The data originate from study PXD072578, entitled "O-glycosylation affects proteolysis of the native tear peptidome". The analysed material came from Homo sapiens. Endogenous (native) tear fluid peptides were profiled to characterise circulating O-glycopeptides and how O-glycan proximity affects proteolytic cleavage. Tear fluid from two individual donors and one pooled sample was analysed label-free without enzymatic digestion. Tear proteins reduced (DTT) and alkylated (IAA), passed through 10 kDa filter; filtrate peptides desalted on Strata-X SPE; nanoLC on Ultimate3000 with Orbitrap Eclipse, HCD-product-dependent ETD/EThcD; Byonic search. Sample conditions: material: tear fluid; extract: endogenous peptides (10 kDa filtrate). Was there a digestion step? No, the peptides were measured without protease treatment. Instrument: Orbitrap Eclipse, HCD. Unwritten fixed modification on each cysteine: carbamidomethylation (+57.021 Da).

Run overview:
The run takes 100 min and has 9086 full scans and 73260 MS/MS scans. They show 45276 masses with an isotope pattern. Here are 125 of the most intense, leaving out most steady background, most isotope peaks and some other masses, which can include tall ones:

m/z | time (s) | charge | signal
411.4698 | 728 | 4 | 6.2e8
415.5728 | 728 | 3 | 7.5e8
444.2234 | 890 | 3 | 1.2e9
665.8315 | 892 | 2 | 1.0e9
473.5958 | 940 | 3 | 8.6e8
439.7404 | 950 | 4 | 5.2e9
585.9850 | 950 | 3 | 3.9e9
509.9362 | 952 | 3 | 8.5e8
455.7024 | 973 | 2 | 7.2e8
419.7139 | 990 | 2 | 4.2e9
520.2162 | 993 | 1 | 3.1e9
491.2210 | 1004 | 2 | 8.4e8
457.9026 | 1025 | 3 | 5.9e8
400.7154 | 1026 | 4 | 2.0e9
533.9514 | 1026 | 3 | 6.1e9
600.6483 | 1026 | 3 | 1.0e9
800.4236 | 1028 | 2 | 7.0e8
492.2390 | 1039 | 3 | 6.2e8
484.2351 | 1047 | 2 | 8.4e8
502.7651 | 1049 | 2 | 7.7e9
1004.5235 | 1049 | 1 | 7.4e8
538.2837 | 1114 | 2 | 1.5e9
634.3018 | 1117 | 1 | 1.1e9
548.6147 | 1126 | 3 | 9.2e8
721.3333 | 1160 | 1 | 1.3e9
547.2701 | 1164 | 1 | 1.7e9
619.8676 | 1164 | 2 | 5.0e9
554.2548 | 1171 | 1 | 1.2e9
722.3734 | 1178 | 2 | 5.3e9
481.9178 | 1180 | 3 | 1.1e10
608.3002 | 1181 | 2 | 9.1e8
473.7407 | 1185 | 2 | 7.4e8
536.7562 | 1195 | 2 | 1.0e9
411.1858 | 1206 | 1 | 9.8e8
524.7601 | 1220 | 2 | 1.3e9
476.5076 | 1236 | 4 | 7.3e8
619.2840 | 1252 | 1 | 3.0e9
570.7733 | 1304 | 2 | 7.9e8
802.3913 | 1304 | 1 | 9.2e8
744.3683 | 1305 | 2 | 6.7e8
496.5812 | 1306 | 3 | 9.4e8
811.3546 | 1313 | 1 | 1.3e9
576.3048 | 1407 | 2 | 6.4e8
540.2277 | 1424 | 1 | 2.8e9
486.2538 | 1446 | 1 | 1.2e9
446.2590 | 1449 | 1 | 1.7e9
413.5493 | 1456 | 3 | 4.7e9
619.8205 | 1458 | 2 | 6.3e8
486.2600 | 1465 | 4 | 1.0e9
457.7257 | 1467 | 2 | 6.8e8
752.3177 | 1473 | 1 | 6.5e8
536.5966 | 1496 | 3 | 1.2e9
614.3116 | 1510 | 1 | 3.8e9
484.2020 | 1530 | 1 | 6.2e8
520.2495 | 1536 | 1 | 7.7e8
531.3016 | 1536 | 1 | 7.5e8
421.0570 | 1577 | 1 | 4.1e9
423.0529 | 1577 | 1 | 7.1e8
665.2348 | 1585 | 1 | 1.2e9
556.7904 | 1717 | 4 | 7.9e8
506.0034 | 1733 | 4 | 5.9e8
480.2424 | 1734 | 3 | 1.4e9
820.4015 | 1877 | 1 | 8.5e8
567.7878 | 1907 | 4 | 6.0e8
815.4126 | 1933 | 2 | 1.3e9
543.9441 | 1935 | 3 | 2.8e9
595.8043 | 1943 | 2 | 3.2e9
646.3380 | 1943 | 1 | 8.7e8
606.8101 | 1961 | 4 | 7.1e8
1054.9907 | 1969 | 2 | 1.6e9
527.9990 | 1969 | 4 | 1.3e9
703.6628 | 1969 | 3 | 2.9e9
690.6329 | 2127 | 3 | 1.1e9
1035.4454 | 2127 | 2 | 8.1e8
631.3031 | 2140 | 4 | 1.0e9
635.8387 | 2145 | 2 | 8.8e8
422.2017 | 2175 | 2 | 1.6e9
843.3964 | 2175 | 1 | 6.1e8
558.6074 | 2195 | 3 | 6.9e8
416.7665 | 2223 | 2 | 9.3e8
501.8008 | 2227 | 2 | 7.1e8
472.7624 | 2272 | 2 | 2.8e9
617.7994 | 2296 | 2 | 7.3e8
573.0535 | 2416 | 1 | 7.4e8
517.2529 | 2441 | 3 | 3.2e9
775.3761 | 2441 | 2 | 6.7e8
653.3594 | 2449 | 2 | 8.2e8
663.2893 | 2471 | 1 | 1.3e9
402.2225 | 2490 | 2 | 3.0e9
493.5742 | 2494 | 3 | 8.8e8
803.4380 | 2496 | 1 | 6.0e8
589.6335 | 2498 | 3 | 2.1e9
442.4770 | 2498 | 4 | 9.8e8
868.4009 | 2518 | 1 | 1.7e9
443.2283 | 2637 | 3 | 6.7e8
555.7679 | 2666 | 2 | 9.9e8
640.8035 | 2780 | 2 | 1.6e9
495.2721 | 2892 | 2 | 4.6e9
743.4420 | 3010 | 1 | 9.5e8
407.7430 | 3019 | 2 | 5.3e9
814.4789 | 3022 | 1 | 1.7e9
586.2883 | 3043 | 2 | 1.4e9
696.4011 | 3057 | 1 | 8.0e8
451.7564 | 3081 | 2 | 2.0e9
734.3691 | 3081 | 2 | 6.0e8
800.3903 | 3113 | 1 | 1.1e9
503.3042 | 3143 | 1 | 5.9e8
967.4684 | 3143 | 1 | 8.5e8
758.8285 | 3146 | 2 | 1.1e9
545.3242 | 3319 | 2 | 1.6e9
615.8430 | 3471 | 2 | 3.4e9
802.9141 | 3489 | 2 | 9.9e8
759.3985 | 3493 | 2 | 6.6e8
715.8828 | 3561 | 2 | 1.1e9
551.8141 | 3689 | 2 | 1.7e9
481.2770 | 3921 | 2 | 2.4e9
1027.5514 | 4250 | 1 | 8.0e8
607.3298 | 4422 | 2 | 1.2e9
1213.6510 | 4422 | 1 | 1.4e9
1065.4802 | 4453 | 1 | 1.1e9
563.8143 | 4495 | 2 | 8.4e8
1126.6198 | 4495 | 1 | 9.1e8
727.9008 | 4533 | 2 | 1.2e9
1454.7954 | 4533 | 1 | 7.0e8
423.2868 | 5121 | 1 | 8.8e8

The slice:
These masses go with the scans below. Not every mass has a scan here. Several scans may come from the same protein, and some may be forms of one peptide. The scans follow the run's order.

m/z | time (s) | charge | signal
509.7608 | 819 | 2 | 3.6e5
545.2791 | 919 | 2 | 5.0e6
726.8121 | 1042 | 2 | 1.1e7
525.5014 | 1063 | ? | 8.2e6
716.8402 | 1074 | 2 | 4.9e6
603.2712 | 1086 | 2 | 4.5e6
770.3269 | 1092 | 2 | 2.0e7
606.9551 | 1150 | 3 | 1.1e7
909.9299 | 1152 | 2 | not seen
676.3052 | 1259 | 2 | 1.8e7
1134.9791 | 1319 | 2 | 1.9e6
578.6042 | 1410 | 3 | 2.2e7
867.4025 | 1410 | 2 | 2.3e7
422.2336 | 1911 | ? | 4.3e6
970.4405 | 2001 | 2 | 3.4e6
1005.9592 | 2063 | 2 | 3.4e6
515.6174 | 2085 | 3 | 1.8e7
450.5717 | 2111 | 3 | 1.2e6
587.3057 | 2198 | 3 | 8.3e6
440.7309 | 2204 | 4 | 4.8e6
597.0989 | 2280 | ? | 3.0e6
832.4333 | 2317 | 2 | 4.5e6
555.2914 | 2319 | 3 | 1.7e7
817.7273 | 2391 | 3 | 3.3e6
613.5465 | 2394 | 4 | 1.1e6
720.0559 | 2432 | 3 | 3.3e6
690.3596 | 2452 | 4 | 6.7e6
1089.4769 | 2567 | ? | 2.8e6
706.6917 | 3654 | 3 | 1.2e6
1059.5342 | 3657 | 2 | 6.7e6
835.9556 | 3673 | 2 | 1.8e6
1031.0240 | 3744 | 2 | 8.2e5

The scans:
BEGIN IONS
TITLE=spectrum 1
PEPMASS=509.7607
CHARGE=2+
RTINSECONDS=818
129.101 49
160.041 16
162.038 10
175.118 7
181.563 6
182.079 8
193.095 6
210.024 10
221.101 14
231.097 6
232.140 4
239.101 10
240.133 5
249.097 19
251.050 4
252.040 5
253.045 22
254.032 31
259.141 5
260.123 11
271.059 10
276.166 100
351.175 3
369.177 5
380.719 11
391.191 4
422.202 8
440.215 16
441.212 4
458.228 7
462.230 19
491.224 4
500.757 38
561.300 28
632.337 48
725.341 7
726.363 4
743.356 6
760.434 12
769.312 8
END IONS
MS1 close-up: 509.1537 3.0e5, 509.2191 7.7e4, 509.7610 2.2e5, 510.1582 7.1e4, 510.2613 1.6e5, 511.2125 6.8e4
First choice: EEKAVADTR
Estimated probability: 0.99
Source protein: Polymeric immunoglobulin receptor (PIGR, P01833)
Annotated peaks:
m/z 175.118: y1
m/z 276.166: y2
m/z 391.191: y3
m/z 462.230: y4
m/z 561.300: y5
m/z 632.337: y6
m/z 760.434: y7
m/z 380.719: y7^2
m/z 458.228: b4
m/z 743.356: b7
m/z 259.141: y2-NH3
m/z 369.177: b3-H2O
m/z 440.215: b4-H2O
m/z 221.101: b4-NH3^2
m/z 725.341: b7-H2O
m/z 231.097: a2
m/z 500.757: prec-H2O^2

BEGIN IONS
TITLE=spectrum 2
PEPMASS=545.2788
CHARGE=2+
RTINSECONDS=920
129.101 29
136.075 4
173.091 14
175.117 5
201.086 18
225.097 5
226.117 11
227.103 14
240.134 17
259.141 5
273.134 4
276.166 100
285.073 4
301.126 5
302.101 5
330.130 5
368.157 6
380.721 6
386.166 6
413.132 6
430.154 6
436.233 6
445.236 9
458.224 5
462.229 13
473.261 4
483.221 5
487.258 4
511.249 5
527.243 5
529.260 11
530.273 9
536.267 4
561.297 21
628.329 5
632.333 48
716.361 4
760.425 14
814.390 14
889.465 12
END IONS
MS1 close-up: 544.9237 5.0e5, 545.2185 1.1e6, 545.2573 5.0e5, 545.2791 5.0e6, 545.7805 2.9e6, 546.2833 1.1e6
Against scan 1, this peptide measures about 71.04 Da heavier. Recurring here: scan 1's y1, y2, y4, y5, y6, y7 and y7^2. Moved by the same mass: scan 1's b4 to 529.260 (b5 here), b7 to 814.390 (b8 here).
First choice: AEEKAVADTR
Estimated probability: 0.99
Source protein: Polymeric immunoglobulin receptor (PIGR, P01833)
Annotated peaks:
m/z 175.117: y1
m/z 276.166: y2
m/z 462.229: y4
m/z 561.297: y5
m/z 632.333: y6
m/z 760.425: y7
m/z 380.721: y7^2
m/z 889.465: y8
m/z 445.236: y8^2
m/z 201.086: b2
m/z 330.130: b3
m/z 458.224: b4
m/z 529.260: b5
m/z 628.329: b6
m/z 814.390: b8
m/z 259.141: y2-NH3
m/z 436.233: y8-H2O^2
m/z 511.249: b5-H2O
m/z 173.091: a2
m/z 536.267: prec-H2O^2

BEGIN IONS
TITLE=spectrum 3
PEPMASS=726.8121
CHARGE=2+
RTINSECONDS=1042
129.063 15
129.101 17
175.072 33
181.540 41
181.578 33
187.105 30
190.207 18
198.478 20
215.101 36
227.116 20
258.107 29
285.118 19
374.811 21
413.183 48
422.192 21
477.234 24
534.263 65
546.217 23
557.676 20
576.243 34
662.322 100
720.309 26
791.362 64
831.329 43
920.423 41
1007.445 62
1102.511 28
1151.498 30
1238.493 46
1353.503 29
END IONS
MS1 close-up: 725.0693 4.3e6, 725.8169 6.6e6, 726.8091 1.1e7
First choice: VDSGSSEEQGGSSRA
Estimated probability: 0.99
Source protein: Polymeric immunoglobulin receptor (PIGR, P01833)
Annotated peaks:
m/z 477.234: y5
m/z 534.263: y6
m/z 662.322: y7
m/z 791.362: y8
m/z 920.423: y9
m/z 1007.445: y10
m/z 1151.498: y12
m/z 576.243: y12^2
m/z 215.101: b2
m/z 187.105: a2
m/z 175.072: internal SS
m/z 258.107: internal EQ

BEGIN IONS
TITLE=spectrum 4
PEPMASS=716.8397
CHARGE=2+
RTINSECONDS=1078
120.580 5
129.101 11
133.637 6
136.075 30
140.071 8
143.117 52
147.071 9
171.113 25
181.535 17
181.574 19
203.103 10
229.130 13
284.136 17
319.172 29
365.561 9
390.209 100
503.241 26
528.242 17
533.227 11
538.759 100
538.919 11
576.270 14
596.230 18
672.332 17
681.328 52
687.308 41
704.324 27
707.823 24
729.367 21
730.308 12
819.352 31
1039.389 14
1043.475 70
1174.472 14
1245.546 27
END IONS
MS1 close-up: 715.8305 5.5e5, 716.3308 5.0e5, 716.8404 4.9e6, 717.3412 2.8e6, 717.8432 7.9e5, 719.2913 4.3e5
First choice: AVADTRDQADGSRA
Estimated probability: 0.99
Source protein: Polymeric immunoglobulin receptor (PIGR, P01833)
Annotated peaks:
m/z 390.209: y4
m/z 576.270: y6
m/z 704.324: y7
m/z 819.352: y8
m/z 538.759: y10^2
m/z 681.328: y13^2
m/z 171.113: b2
m/z 729.367: b7
m/z 1043.475: b10
m/z 672.332: b13^2
m/z 229.130: y2-NH3
m/z 687.308: y7-NH3
m/z 1245.546: y12-NH3
m/z 143.117: a2

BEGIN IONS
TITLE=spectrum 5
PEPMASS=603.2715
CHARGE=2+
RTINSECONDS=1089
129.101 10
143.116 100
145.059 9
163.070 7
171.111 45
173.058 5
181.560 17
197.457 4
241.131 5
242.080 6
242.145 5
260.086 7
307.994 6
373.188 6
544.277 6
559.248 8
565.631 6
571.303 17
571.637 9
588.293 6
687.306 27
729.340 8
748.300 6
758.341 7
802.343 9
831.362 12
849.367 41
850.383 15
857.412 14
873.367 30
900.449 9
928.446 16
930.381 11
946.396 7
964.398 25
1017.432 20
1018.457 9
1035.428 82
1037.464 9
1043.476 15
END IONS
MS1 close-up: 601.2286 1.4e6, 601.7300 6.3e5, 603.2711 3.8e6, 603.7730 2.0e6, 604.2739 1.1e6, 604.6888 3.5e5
Compared with scan 4, the neutral mass is about 227.14 Da lighter. The peaks in common include scan 4's b2 and b10. Moved by the same mass: that scan's y4 to 163.070 (y2 here).
First choice: AVADTRDQADGS
Estimated probability: 0.99
Source protein: Polymeric immunoglobulin receptor (PIGR, P01833)
Annotated peaks:
m/z 163.070: y2
m/z 849.367: y8
m/z 964.398: y9
m/z 1035.428: y10
m/z 171.111: b2
m/z 729.340: b7
m/z 857.412: b8
m/z 928.446: b9
m/z 1043.476: b10
m/z 145.059: y2-H2O
m/z 260.086: y3-H2O
m/z 831.362: y8-H2O
m/z 946.396: y9-H2O
m/z 1017.432: y10-H2O
m/z 559.248: y11-NH3^2
m/z 143.116: a2
m/z 900.449: a9

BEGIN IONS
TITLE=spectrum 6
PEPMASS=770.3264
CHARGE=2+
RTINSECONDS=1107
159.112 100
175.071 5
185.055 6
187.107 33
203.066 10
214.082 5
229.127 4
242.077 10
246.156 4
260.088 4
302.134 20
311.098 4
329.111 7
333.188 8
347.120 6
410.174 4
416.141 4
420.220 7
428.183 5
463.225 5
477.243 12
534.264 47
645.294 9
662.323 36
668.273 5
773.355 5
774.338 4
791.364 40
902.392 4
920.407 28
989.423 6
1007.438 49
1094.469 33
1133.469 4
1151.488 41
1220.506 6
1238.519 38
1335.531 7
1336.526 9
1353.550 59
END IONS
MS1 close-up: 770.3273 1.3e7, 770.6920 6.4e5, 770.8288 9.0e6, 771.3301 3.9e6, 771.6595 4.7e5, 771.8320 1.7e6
Against scan 3, the neutral mass is about 87.03 Da heavier. Shared peaks include that scan's y5, y6, y7, y8, y9, y10 and y12. Shifted by that mass: that scan's b2 to 302.134 (b3 here).
First choice: SVDSGSSEEQGGSSRA
Estimated probability: 0.99
Source protein: Polymeric immunoglobulin receptor (PIGR, P01833)
Annotated peaks:
m/z 246.156: y2
m/z 333.188: y3
m/z 420.220: y4
m/z 477.243: y5
m/z 534.264: y6
m/z 662.323: y7
m/z 791.364: y8
m/z 920.407: y9
m/z 1007.438: y10
m/z 1094.469: y11
m/z 1151.488: y12
m/z 1238.519: y13
m/z 1353.550: y14
m/z 187.107: b2
m/z 302.134: b3
m/z 229.127: y2-NH3
m/z 645.294: y7-NH3
m/z 773.355: y8-H2O
m/z 774.338: y8-NH3
m/z 902.392: y9-H2O
m/z 989.423: y10-H2O
m/z 1220.506: y13-H2O
m/z 1335.531: y14-H2O
m/z 1336.526: y14-NH3
m/z 668.273: y14-H2O^2
m/z 159.112: a2
m/z 175.071: internal SS
m/z 185.055: internal DS-H2O
m/z 203.066: internal DS
m/z 242.077: internal DSG-H2O
m/z 260.088: internal DSG
m/z 347.120: internal DSGS

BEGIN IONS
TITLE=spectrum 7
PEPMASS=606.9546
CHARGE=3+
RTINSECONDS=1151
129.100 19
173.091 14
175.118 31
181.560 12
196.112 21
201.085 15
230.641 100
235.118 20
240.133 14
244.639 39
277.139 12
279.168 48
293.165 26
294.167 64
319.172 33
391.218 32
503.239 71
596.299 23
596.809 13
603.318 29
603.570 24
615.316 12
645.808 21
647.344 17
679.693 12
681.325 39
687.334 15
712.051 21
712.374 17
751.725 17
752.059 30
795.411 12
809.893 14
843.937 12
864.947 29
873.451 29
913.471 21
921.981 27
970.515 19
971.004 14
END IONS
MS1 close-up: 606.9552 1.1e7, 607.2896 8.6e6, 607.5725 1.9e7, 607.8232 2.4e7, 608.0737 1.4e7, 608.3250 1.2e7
Relative to scan 2, this peptide measures about 729.30 Da heavier. The peaks in common include that scan's b2 and y1. Moved by the same mass, divided by the ion's charge: scan 2's y8^2 to 809.893 (y15^2 here).
First choice: AEEKAVADTRDQADGSR
Estimated probability: 0.90
Source protein: Polymeric immunoglobulin receptor (PIGR, P01833)
Annotated peaks:
m/z 175.118: y1
m/z 319.172: y3
m/z 503.239: y9^2
m/z 645.808: y12^2
m/z 681.325: y13^2
m/z 809.893: y15^2
m/z 201.085: b2
m/z 173.091: a2

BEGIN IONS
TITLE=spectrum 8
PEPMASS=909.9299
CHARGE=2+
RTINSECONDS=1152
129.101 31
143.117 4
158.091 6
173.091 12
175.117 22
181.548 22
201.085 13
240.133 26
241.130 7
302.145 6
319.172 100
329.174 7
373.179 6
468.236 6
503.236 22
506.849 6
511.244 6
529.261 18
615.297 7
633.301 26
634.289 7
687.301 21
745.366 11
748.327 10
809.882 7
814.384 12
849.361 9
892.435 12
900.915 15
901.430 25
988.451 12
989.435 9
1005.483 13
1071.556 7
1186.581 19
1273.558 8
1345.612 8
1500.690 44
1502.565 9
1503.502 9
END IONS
Same neutral mass as scan 7, in a different charge state and at about the same time. The peaks in common include that scan's b2, y1, y3, y9^2 and y15^2.
First choice: AEEKAVADTRDQADGSR
Estimated probability: 0.99
Source protein: Polymeric immunoglobulin receptor (PIGR, P01833)
Annotated peaks:
m/z 175.117: y1
m/z 319.172: y3
m/z 633.301: y6
m/z 748.327: y7
m/z 1005.483: y9
m/z 503.236: y9^2
m/z 745.366: y14^2
m/z 809.882: y15^2
m/z 201.085: b2
m/z 529.261: b5
m/z 814.384: b8
m/z 1071.556: b10
m/z 1186.581: b11
m/z 1500.690: b14
m/z 158.091: y1-NH3
m/z 302.145: y3-NH3
m/z 988.451: y9-NH3
m/z 1273.558: y12-NH3
m/z 511.244: b5-H2O
m/z 173.091: a2
m/z 900.915: prec-H2O^2
m/z 901.430: prec-NH3^2

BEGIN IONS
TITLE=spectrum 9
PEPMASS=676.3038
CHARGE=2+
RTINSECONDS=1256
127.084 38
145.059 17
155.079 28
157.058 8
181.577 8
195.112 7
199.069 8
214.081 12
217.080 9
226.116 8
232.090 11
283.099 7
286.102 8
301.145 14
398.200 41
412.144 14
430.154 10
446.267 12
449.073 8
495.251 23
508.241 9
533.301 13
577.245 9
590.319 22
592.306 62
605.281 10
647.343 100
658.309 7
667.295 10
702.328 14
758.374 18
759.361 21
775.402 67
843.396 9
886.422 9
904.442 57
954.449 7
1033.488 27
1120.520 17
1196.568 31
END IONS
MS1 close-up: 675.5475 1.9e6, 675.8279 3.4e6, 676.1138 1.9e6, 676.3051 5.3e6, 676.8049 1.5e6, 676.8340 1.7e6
First choice: SGSSEEQGGSSRAL
Estimated probability: 0.99
Source protein: Polymeric immunoglobulin receptor (PIGR, P01833)
Annotated peaks:
m/z 446.267: y4
m/z 533.301: y5
m/z 590.319: y6
m/z 647.343: y7
m/z 775.402: y8
m/z 904.442: y9
m/z 1033.488: y10
m/z 1120.520: y11
m/z 145.059: b2
m/z 232.090: b3
m/z 758.374: y8-NH3
m/z 886.422: y9-H2O
m/z 508.241: y10-H2O^2
m/z 214.081: b3-H2O
m/z 430.154: b5-H2O
m/z 667.295: prec-H2O^2
m/z 199.069: internal SE-H2O
m/z 217.080: internal SE
Looks chimeric with: GPPQQGGHPPPPQG [z=2] - b2 155.079, y4 398.200, y5 495.251, y6 592.306, y12 1196.568

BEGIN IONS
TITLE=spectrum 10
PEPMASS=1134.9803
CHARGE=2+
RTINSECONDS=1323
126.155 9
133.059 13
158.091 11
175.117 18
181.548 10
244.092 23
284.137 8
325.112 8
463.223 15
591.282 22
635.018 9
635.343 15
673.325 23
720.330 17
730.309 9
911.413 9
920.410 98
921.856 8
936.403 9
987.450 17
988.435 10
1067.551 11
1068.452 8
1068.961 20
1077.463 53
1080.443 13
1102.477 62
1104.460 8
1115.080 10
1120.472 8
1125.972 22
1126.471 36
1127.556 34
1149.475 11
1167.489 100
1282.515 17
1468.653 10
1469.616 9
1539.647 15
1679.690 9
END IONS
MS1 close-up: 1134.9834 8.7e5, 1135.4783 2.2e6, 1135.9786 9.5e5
First choice: DQADGSRASVDSGSSEEQGGSSR
Estimated probability: 0.99
Source protein: Polymeric immunoglobulin receptor (PIGR, P01833)
Annotated peaks:
m/z 175.117: y1
m/z 463.223: y5
m/z 591.282: y6
m/z 720.330: y7
m/z 936.403: y9
m/z 1080.443: y11
m/z 1167.489: y12
m/z 1282.515: y13
m/z 1539.647: y16
m/z 920.410: y19^2
m/z 1077.463: y22^2
m/z 244.092: b2
m/z 730.309: b7
m/z 987.450: b10
m/z 1102.477: b11
m/z 158.091: y1-NH3
m/z 1149.475: y12-H2O
m/z 911.413: y19-H2O^2
m/z 1068.452: y22-H2O^2
m/z 1068.961: y22-NH3^2
m/z 1125.972: prec-H2O^2
m/z 1126.471: prec-NH3^2

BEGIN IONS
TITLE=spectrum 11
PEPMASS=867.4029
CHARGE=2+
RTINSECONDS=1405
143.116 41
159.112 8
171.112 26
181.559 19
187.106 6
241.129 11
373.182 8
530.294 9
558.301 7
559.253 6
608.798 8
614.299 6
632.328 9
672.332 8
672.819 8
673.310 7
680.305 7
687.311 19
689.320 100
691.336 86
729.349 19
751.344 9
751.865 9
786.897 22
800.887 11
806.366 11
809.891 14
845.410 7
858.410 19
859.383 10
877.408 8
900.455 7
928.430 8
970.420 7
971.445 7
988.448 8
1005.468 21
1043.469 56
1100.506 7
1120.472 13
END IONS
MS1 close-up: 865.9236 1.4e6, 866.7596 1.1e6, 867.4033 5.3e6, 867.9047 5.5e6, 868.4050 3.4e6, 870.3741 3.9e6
Relative to scan 4, the neutral mass is about 301.13 Da heavier. The peaks in common include scan 4's b2, b10 and b13^2. Shifted by that mass, divided by the ion's charge: that scan's y4 to 691.336 (y7 here), y6 to 877.408 (y9 here), y7 to 1005.468 (y10 here), y8 to 1120.472 (y11 here), y10^2 to 689.320 (y13^2 here).
First choice: AVADTRDQADGSRASVD
Estimated probability: 0.99
Source protein: Polymeric immunoglobulin receptor (PIGR, P01833)
Annotated peaks:
m/z 691.336: y7
m/z 806.366: y8
m/z 877.408: y9
m/z 1005.468: y10
m/z 1120.472: y11
m/z 689.320: y13^2
m/z 171.112: b2
m/z 729.349: b7
m/z 928.430: b9
m/z 1043.469: b10
m/z 1100.506: b11
m/z 672.332: b13^2
m/z 751.344: b15^2
m/z 800.887: b16^2
m/z 859.383: y9-H2O
m/z 988.448: y10-NH3
m/z 680.305: y13-H2O^2
m/z 143.116: a2
m/z 900.455: a9
m/z 858.410: prec-H2O^2
m/z 159.112: internal SV-CO
m/z 187.106: internal SV
m/z 373.182: internal DTR

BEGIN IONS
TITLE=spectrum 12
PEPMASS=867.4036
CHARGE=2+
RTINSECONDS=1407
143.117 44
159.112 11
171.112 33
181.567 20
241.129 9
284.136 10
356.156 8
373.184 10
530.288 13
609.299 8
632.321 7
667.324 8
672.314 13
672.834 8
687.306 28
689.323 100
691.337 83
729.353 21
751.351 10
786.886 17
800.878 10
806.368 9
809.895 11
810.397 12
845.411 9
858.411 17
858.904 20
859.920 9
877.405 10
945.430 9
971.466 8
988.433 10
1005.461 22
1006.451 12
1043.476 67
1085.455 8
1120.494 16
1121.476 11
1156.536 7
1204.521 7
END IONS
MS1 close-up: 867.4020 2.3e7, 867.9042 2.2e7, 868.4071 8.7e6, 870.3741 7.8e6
The same precursor as scan 11 and at about the same time. The peaks in common include scan 11's b15^2, b16^2, y7, y8, y9, y10, y11 and y13^2.
First choice: AVADTRDQADGSRASVD
Estimated probability: 0.99
Source protein: Polymeric immunoglobulin receptor (PIGR, P01833)
Annotated peaks:
m/z 691.337: y7
m/z 806.368: y8
m/z 877.405: y9
m/z 1005.461: y10
m/z 1120.494: y11
m/z 689.323: y13^2
m/z 171.112: b2
m/z 729.353: b7
m/z 1043.476: b10
m/z 672.314: b13^2
m/z 751.351: b15^2
m/z 800.878: b16^2
m/z 988.433: y10-NH3
m/z 143.117: a2
m/z 858.411: prec-H2O^2
m/z 858.904: prec-NH3^2
m/z 373.184: internal DTR

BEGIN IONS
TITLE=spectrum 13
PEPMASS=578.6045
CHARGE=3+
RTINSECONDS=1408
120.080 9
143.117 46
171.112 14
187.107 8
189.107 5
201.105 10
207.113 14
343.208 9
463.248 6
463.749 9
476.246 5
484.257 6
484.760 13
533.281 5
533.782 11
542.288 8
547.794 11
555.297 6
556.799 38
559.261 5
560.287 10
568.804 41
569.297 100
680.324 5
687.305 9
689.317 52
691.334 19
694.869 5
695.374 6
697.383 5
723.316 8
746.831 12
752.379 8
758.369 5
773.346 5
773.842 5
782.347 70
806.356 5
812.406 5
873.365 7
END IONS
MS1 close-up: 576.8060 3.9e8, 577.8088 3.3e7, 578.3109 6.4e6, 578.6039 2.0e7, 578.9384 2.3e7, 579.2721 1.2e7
The same neutral mass as scan 11, in a different charge state and at about the same time. Recurring here: that scan's b2, y7, y8 and y13^2.
First choice: AVADTRDQADGSRASVD
Estimated probability: 0.90
Source protein: Polymeric immunoglobulin receptor (PIGR, P01833)
Annotated peaks:
m/z 691.334: y7
m/z 806.356: y8
m/z 689.317: y13^2
m/z 746.831: y14^2
m/z 782.347: y15^2
m/z 171.112: b2
m/z 773.346: y15-H2O^2
m/z 773.842: y15-NH3^2
m/z 143.117: a2

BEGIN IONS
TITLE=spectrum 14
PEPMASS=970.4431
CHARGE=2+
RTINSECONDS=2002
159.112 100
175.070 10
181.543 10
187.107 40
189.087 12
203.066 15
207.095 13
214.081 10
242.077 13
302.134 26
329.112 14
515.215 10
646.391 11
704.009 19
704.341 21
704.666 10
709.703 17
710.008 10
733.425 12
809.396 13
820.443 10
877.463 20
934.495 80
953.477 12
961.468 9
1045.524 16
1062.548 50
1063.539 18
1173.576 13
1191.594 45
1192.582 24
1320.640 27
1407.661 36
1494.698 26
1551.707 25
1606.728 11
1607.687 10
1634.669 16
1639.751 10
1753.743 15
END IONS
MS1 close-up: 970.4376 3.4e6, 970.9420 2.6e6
Relative to scan 6, the neutral mass is about 400.23 Da heavier. Shared peaks include scan 6's b2 and b3. Moved by the same mass: scan 6's y2 to 646.391 (y6 here), y3 to 733.425 (y7 here), y4 to 820.443 (y8 here), y5 to 877.463 (y9 here), y6 to 934.495 (y10 here).
First choice: SVDSGSSEEQGGSSRALVST
Estimated probability: 0.99
Source protein: Polymeric immunoglobulin receptor (PIGR, P01833)
Annotated peaks:
m/z 207.095: y2
m/z 646.391: y6
m/z 733.425: y7
m/z 820.443: y8
m/z 877.463: y9
m/z 934.495: y10
m/z 1062.548: y11
m/z 1191.594: y12
m/z 1320.640: y13
m/z 1407.661: y14
m/z 704.341: y14^2
m/z 1494.698: y15
m/z 1551.707: y16
m/z 187.107: b2
m/z 302.134: b3
m/z 189.087: y2-H2O
m/z 1045.524: y11-NH3
m/z 1173.576: y12-H2O
m/z 515.215: b6-H2O
m/z 159.112: a2
m/z 175.070: internal SS
m/z 203.066: internal DS

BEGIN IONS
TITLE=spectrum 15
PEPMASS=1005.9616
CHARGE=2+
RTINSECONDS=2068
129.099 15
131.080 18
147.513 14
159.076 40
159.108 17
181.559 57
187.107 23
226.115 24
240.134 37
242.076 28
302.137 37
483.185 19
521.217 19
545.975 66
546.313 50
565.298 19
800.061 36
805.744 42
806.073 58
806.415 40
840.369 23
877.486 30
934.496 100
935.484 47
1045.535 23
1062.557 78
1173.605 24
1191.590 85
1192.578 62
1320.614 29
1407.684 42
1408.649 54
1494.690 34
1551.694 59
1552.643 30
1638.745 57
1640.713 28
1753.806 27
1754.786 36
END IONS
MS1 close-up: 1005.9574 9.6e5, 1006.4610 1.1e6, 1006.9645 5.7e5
Compared with scan 14, the neutral mass is about 71.04 Da heavier. The peaks in common include scan 14's y10, y11, y12, y13, y14, y15 and y16.
First choice: ASVDSGSSEEQGGSSRALVST
Estimated probability: 0.99
Source protein: Polymeric immunoglobulin receptor (PIGR, P01833)
Annotated peaks:
m/z 877.486: y9
m/z 934.496: y10
m/z 1062.557: y11
m/z 1191.590: y12
m/z 1320.614: y13
m/z 1407.684: y14
m/z 1494.690: y15
m/z 1551.694: y16
m/z 1638.745: y17
m/z 1753.806: y18
m/z 159.076: b2
m/z 1045.535: y11-NH3
m/z 1173.605: y12-H2O
m/z 240.134: b3-H2O
m/z 131.080: a2
m/z 187.107: internal SV
m/z 302.137: internal SVD

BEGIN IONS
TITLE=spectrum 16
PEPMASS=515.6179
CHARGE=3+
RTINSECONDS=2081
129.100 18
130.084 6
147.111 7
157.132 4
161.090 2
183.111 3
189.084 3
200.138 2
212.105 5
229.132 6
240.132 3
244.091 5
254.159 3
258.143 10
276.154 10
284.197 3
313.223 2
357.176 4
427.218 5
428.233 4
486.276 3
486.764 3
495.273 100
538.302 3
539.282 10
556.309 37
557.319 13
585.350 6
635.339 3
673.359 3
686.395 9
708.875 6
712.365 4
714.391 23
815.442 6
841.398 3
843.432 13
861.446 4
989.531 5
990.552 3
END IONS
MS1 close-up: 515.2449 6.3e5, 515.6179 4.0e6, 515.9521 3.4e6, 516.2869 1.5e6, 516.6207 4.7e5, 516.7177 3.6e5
First choice: KAIQDPRLFAEEK
Estimated probability: 0.99
Source protein: Polymeric immunoglobulin receptor (PIGR, P01833)
Annotated peaks:
m/z 147.111: y1
m/z 276.154: y2
m/z 989.531: y8
m/z 495.273: y8^2
m/z 673.359: y11^2
m/z 708.875: y12^2
m/z 200.138: b2
m/z 313.223: b3
m/z 556.309: b5
m/z 635.339: b11^2
m/z 129.100: y1-H2O
m/z 130.084: y1-NH3
m/z 258.143: y2-H2O
m/z 486.276: y8-H2O^2
m/z 486.764: y8-NH3^2
m/z 183.111: b2-NH3
m/z 538.302: b5-H2O
m/z 539.282: b5-NH3
m/z 244.091: internal QD
m/z 254.159: internal PR
m/z 357.176: internal IQD
m/z 585.350: internal PRLFA
m/z 714.391: internal PRLFAE

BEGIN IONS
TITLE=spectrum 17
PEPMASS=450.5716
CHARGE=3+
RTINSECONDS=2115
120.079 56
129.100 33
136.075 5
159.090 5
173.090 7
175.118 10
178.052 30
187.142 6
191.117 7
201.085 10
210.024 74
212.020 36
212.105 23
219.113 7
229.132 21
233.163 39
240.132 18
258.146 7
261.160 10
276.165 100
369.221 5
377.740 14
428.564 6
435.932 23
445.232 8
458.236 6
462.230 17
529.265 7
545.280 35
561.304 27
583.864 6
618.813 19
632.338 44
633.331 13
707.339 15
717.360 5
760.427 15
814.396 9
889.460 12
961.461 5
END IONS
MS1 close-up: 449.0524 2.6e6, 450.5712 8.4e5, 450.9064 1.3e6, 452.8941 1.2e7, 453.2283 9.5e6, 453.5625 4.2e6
Compared with scan 2, the neutral mass is about 260.15 Da heavier. Recurring here: that scan's y1, y2, y4, y5, y6, y7, y8 and y8^2.
First choice: LFAEEKAVADTR
Estimated probability: 0.99
Source protein: Polymeric immunoglobulin receptor (PIGR, P01833)
Annotated peaks:
m/z 175.118: y1
m/z 276.165: y2
m/z 462.230: y4
m/z 561.304: y5
m/z 632.338: y6
m/z 760.427: y7
m/z 889.460: y8
m/z 445.232: y8^2
m/z 545.280: y10^2
m/z 618.813: y11^2
m/z 261.160: b2
m/z 529.265: b10-NH3^2
m/z 233.163: a2
m/z 173.090: internal AE-CO
m/z 191.117: internal FA-CO
m/z 201.085: internal AE
m/z 219.113: internal FA
m/z 240.132: internal EK-H2O
m/z 258.146: internal EK
m/z 120.079: Imm-F

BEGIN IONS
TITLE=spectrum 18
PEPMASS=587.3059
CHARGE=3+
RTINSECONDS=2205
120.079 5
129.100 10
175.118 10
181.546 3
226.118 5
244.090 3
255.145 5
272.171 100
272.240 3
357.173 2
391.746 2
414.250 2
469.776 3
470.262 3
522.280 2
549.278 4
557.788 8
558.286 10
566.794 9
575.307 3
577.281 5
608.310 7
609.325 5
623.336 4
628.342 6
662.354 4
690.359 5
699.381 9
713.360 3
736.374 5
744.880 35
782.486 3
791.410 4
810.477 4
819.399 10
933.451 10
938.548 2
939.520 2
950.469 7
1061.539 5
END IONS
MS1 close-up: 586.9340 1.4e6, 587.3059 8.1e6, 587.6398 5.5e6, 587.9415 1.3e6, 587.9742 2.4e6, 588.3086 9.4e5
First choice: SGFREIENKAIQDPR
Estimated probability: 0.99
Source protein: Polymeric immunoglobulin receptor (PIGR, P01833)
Annotated peaks:
m/z 175.118: y1
m/z 272.171: y2
m/z 628.342: y5
m/z 699.381: y6
m/z 577.281: b5
m/z 690.359: b6
m/z 819.399: b7
m/z 933.451: b8
m/z 1061.539: b9
m/z 566.794: b10^2
m/z 623.336: b11^2
m/z 744.880: b13^2
m/z 255.145: y2-NH3
m/z 557.788: b10-H2O^2
m/z 558.286: b10-NH3^2
m/z 736.374: b13-NH3^2
m/z 549.278: a5
m/z 791.410: a7
m/z 120.079: Imm-F

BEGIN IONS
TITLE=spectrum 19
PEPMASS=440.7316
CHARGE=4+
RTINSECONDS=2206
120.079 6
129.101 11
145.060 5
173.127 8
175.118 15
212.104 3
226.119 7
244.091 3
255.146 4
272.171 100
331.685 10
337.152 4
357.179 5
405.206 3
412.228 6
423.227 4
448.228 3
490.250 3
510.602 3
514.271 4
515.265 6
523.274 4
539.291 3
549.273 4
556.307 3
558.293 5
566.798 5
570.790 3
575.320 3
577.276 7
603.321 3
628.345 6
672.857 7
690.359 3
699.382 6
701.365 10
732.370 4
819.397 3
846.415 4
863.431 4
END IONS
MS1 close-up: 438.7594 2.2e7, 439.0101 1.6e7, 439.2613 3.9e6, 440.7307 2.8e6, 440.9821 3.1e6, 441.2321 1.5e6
The same neutral mass as scan 18, in a different charge state and at about the same time. Shared peaks include scan 18's b5, b6, b7, b10^2, y1, y2, y5 and y6.
First choice: SGFREIENKAIQDPR
Estimated probability: 0.99
Source protein: Polymeric immunoglobulin receptor (PIGR, P01833)
Annotated peaks:
m/z 175.118: y1
m/z 272.171: y2
m/z 515.265: y4
m/z 628.345: y5
m/z 699.382: y6
m/z 539.291: y13^3
m/z 558.293: y14^3
m/z 145.060: b2
m/z 448.228: b4
m/z 577.276: b5
m/z 690.359: b6
m/z 819.397: b7
m/z 566.798: b10^2
m/z 255.146: y2-NH3
m/z 244.091: internal EN
m/z 357.179: internal IEN
m/z 120.079: Imm-F

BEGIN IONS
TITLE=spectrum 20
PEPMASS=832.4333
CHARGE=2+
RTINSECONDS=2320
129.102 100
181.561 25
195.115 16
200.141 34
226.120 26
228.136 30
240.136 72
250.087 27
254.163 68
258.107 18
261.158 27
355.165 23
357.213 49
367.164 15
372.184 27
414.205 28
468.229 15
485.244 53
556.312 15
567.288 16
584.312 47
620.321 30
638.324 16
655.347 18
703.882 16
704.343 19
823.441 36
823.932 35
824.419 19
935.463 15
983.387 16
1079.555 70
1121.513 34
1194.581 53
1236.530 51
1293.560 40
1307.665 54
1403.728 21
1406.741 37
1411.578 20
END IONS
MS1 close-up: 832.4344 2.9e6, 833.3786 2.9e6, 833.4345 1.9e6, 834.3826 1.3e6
First choice: EKVLDSGFREIENK
Estimated probability: 0.90
Source protein: Polymeric immunoglobulin receptor (PIGR, P01833)
Annotated peaks:
m/z 261.158: y2
m/z 1079.555: y9
m/z 1194.581: y10
m/z 1307.665: y11
m/z 1406.741: y12
m/z 357.213: b3
m/z 1403.728: b12
m/z 129.102: y1-H2O
m/z 240.136: b2-H2O
m/z 823.441: prec-H2O^2
m/z 823.932: prec-NH3^2

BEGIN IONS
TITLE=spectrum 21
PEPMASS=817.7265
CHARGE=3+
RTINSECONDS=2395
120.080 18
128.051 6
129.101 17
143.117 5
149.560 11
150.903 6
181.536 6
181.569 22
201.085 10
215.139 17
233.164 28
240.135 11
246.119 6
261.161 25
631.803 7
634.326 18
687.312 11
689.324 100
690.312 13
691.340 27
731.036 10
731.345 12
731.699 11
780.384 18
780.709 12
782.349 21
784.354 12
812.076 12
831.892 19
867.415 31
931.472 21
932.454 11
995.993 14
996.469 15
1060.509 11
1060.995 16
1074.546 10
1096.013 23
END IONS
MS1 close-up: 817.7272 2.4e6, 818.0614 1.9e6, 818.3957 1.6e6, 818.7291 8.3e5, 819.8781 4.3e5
Against scan 13, this peptide measures about 717.37 Da heavier. Shared peaks include scan 13's y7, y13^2 and y15^2.
First choice: LFAEEKAVADTRDQADGSRASVD
Estimated probability: 0.90
Source protein: Polymeric immunoglobulin receptor (PIGR, P01833)
Annotated peaks:
m/z 634.326: y6
m/z 691.340: y7
m/z 689.324: y13^2
m/z 782.349: y15^2
m/z 831.892: y16^2
m/z 867.415: y17^2
m/z 931.472: y18^2
m/z 995.993: y19^2
m/z 1060.509: y20^2
m/z 1096.013: y21^2
m/z 261.161: b2
m/z 1074.546: b10
m/z 233.164: a2
m/z 120.080: Imm-F

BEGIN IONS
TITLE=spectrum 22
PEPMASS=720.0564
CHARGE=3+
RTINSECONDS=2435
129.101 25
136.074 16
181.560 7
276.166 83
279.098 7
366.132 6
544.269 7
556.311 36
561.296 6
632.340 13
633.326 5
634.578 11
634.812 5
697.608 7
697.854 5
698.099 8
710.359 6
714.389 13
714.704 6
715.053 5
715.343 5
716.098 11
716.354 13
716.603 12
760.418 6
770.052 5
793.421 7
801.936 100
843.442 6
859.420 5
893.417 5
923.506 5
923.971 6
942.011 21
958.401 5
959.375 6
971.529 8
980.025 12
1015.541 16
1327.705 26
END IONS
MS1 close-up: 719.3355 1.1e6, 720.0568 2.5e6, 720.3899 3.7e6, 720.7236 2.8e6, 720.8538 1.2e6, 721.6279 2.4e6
Against scan 16, the neutral mass is about 613.32 Da heavier. The peaks in common include scan 16's b5. Shifted by that mass, divided by the ion's charge: that scan's b11^2 to 942.011 (b17^2 here), y8^2 to 801.936 (y14^2 here), y11^2 to 980.025 (y17^2 here), y12^2 to 1015.541 (y18^2 here).
First choice: KAIQDPRLFAEEKAVADTR
Estimated probability: 0.90
Source protein: Polymeric immunoglobulin receptor (PIGR, P01833)
Annotated peaks:
m/z 276.166: y2
m/z 561.296: y5
m/z 632.340: y6
m/z 801.936: y14^2
m/z 980.025: y17^2
m/z 1015.541: y18^2
m/z 556.311: b5
m/z 942.011: b17^2
m/z 544.269: y5-NH3
m/z 793.421: y14-NH3^2
m/z 714.389: prec-NH3^3

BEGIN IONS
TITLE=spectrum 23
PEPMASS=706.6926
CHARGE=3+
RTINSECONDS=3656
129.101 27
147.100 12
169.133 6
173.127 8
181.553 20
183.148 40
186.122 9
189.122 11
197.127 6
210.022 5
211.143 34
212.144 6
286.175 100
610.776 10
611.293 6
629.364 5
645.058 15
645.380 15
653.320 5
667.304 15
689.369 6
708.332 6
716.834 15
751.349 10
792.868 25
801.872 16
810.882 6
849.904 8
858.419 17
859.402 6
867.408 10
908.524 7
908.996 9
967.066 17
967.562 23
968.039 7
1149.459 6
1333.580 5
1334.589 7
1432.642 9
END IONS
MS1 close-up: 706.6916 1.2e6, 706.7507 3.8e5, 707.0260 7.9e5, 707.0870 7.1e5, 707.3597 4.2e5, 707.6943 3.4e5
First choice: SGSSEEQGGSSRALVSTLVPLG
Estimated probability: 0.90
Source protein: Polymeric immunoglobulin receptor (PIGR, P01833)
Annotated peaks:
m/z 189.122: y2
m/z 286.175: y3
m/z 1149.459: b12
m/z 1333.580: b14
m/z 667.304: b14^2
m/z 1432.642: b15
m/z 716.834: b15^2
m/z 810.882: b17^2
m/z 867.408: b18^2
m/z 708.332: b15-NH3^2
m/z 751.349: b16-H2O^2
m/z 801.872: b17-H2O^2
m/z 858.419: b18-H2O^2
m/z 1334.589: b14 13C

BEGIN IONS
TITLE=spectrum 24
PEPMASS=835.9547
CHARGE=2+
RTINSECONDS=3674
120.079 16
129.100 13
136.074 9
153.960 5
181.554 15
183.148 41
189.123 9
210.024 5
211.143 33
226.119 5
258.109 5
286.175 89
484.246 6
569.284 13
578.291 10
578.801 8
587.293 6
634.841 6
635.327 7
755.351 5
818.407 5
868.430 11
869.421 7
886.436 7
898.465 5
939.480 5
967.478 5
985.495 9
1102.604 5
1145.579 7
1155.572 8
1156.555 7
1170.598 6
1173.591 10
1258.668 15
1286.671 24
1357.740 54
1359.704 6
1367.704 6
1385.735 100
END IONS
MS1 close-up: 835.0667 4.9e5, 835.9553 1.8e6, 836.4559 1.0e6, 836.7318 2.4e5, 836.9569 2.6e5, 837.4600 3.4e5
Compared with scan 23, the neutral mass is about 447.16 Da lighter. Shared peaks include that scan's y2 and y3. Moved by the same mass, divided by the ion's charge: scan 23's b14 to 886.436 (b9 here), b15 to 985.495 (b10 here), b17^2 to 587.293 (b12^2 here).
First choice: EQGGSSRALVSTLVPLG
Estimated probability: 0.90
Source protein: Polymeric immunoglobulin receptor (PIGR, P01833)
Annotated peaks:
m/z 189.123: y2
m/z 286.175: y3
m/z 258.109: b2
m/z 886.436: b9
m/z 985.495: b10
m/z 1173.591: b12
m/z 587.293: b12^2
m/z 1286.671: b13
m/z 1385.735: b14
m/z 755.351: b8-H2O
m/z 868.430: b9-H2O
m/z 869.421: b9-NH3
m/z 967.478: b10-H2O
m/z 484.246: b10-H2O^2
m/z 1155.572: b12-H2O
m/z 1156.555: b12-NH3
m/z 578.291: b12-H2O^2
m/z 634.841: b13-H2O^2
m/z 635.327: b13-NH3^2
m/z 1367.704: b14-H2O
m/z 1258.668: a13
m/z 1357.740: a14
m/z 183.148: internal PL-CO
m/z 211.143: internal PL

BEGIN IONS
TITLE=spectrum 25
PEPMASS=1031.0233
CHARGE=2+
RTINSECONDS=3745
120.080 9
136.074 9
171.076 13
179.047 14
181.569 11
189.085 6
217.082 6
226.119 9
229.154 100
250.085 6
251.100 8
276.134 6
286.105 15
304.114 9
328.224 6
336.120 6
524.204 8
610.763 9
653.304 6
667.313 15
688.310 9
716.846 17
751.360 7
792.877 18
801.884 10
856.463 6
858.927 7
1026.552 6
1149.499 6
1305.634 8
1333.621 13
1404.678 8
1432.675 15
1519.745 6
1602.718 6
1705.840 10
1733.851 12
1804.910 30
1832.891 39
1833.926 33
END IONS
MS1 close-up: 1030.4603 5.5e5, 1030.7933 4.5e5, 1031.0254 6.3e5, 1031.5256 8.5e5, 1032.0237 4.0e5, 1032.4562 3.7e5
Compared with scan 23, the neutral mass is about 57.02 Da lighter. The peaks in common include scan 23's b14^2 and b15^2. Shifted by that mass: scan 23's y3 to 229.154 (y2 here).
First choice: SGSSEEQGGSSRALVSTLVPL
Estimated probability: 0.90
Source protein: Polymeric immunoglobulin receptor (PIGR, P01833)
Annotated peaks:
m/z 229.154: y2
m/z 328.224: y3
m/z 1149.499: b12
m/z 610.763: b13^2
m/z 1333.621: b14
m/z 667.313: b14^2
m/z 1432.675: b15
m/z 716.846: b15^2
m/z 1733.851: b18
m/z 1832.891: b19
m/z 751.360: b16-H2O^2
m/z 1602.718: b17-H2O
m/z 801.884: b17-H2O^2
m/z 858.927: b18-NH3^2
m/z 1404.678: a15
m/z 1705.840: a18
m/z 1804.910: a19
m/z 217.082: internal SE
m/z 286.105: internal SSE-H2O
m/z 304.114: internal SSE

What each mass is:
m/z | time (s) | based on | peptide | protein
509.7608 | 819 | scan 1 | EEKAVADTR | PIGR
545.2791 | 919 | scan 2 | AEEKAVADTR | PIGR
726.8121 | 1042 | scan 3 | VDSGSSEEQGGSSRA | PIGR
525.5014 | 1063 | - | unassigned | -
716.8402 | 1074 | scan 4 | AVADTRDQADGSRA | PIGR
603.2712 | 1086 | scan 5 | AVADTRDQADGS | PIGR
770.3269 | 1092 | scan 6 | SVDSGSSEEQGGSSRA | PIGR
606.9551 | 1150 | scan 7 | AEEKAVADTRDQADGSR | PIGR
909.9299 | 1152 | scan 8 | AEEKAVADTRDQADGSR | PIGR
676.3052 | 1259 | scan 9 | SGSSEEQGGSSRAL | PIGR
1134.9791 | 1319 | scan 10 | DQADGSRASVDSGSSEEQGGSSR | PIGR
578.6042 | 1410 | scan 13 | AVADTRDQADGSRASVD | PIGR
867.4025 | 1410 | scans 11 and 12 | AVADTRDQADGSRASVD | PIGR
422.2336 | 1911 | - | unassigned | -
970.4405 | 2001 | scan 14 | SVDSGSSEEQGGSSRALVST | PIGR
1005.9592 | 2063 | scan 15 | ASVDSGSSEEQGGSSRALVST | PIGR
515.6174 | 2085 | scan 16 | KAIQDPRLFAEEK | PIGR
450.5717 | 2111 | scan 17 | LFAEEKAVADTR | PIGR
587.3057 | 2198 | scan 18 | SGFREIENKAIQDPR | PIGR
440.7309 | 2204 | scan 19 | SGFREIENKAIQDPR | PIGR
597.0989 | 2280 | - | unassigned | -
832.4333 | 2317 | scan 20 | EKVLDSGFREIENK | PIGR
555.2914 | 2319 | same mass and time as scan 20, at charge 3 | EKVLDSGFREIENK | PIGR
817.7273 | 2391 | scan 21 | LFAEEKAVADTRDQADGSRASVD | PIGR
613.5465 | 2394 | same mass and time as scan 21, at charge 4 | LFAEEKAVADTRDQADGSRASVD | PIGR
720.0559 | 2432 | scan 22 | KAIQDPRLFAEEKAVADTR | PIGR
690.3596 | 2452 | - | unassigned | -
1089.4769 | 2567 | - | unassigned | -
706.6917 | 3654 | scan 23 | SGSSEEQGGSSRALVSTLVPLG | PIGR
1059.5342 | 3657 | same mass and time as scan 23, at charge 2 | SGSSEEQGGSSRALVSTLVPLG | PIGR
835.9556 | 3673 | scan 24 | EQGGSSRALVSTLVPLG | PIGR
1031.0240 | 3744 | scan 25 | SGSSEEQGGSSRALVSTLVPL | PIGR

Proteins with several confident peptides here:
- Scans 1, 2, 3, 4, 5, 6, 7, 8, 9, 10, 11, 12, 13, 14, 15, 16, 17, 18, 19, 20, 21, 22, 23, 24 and 25: 21 peptides of Polymeric immunoglobulin receptor (PIGR, P01833). These scans cover residues 584-648 of its 764 residues.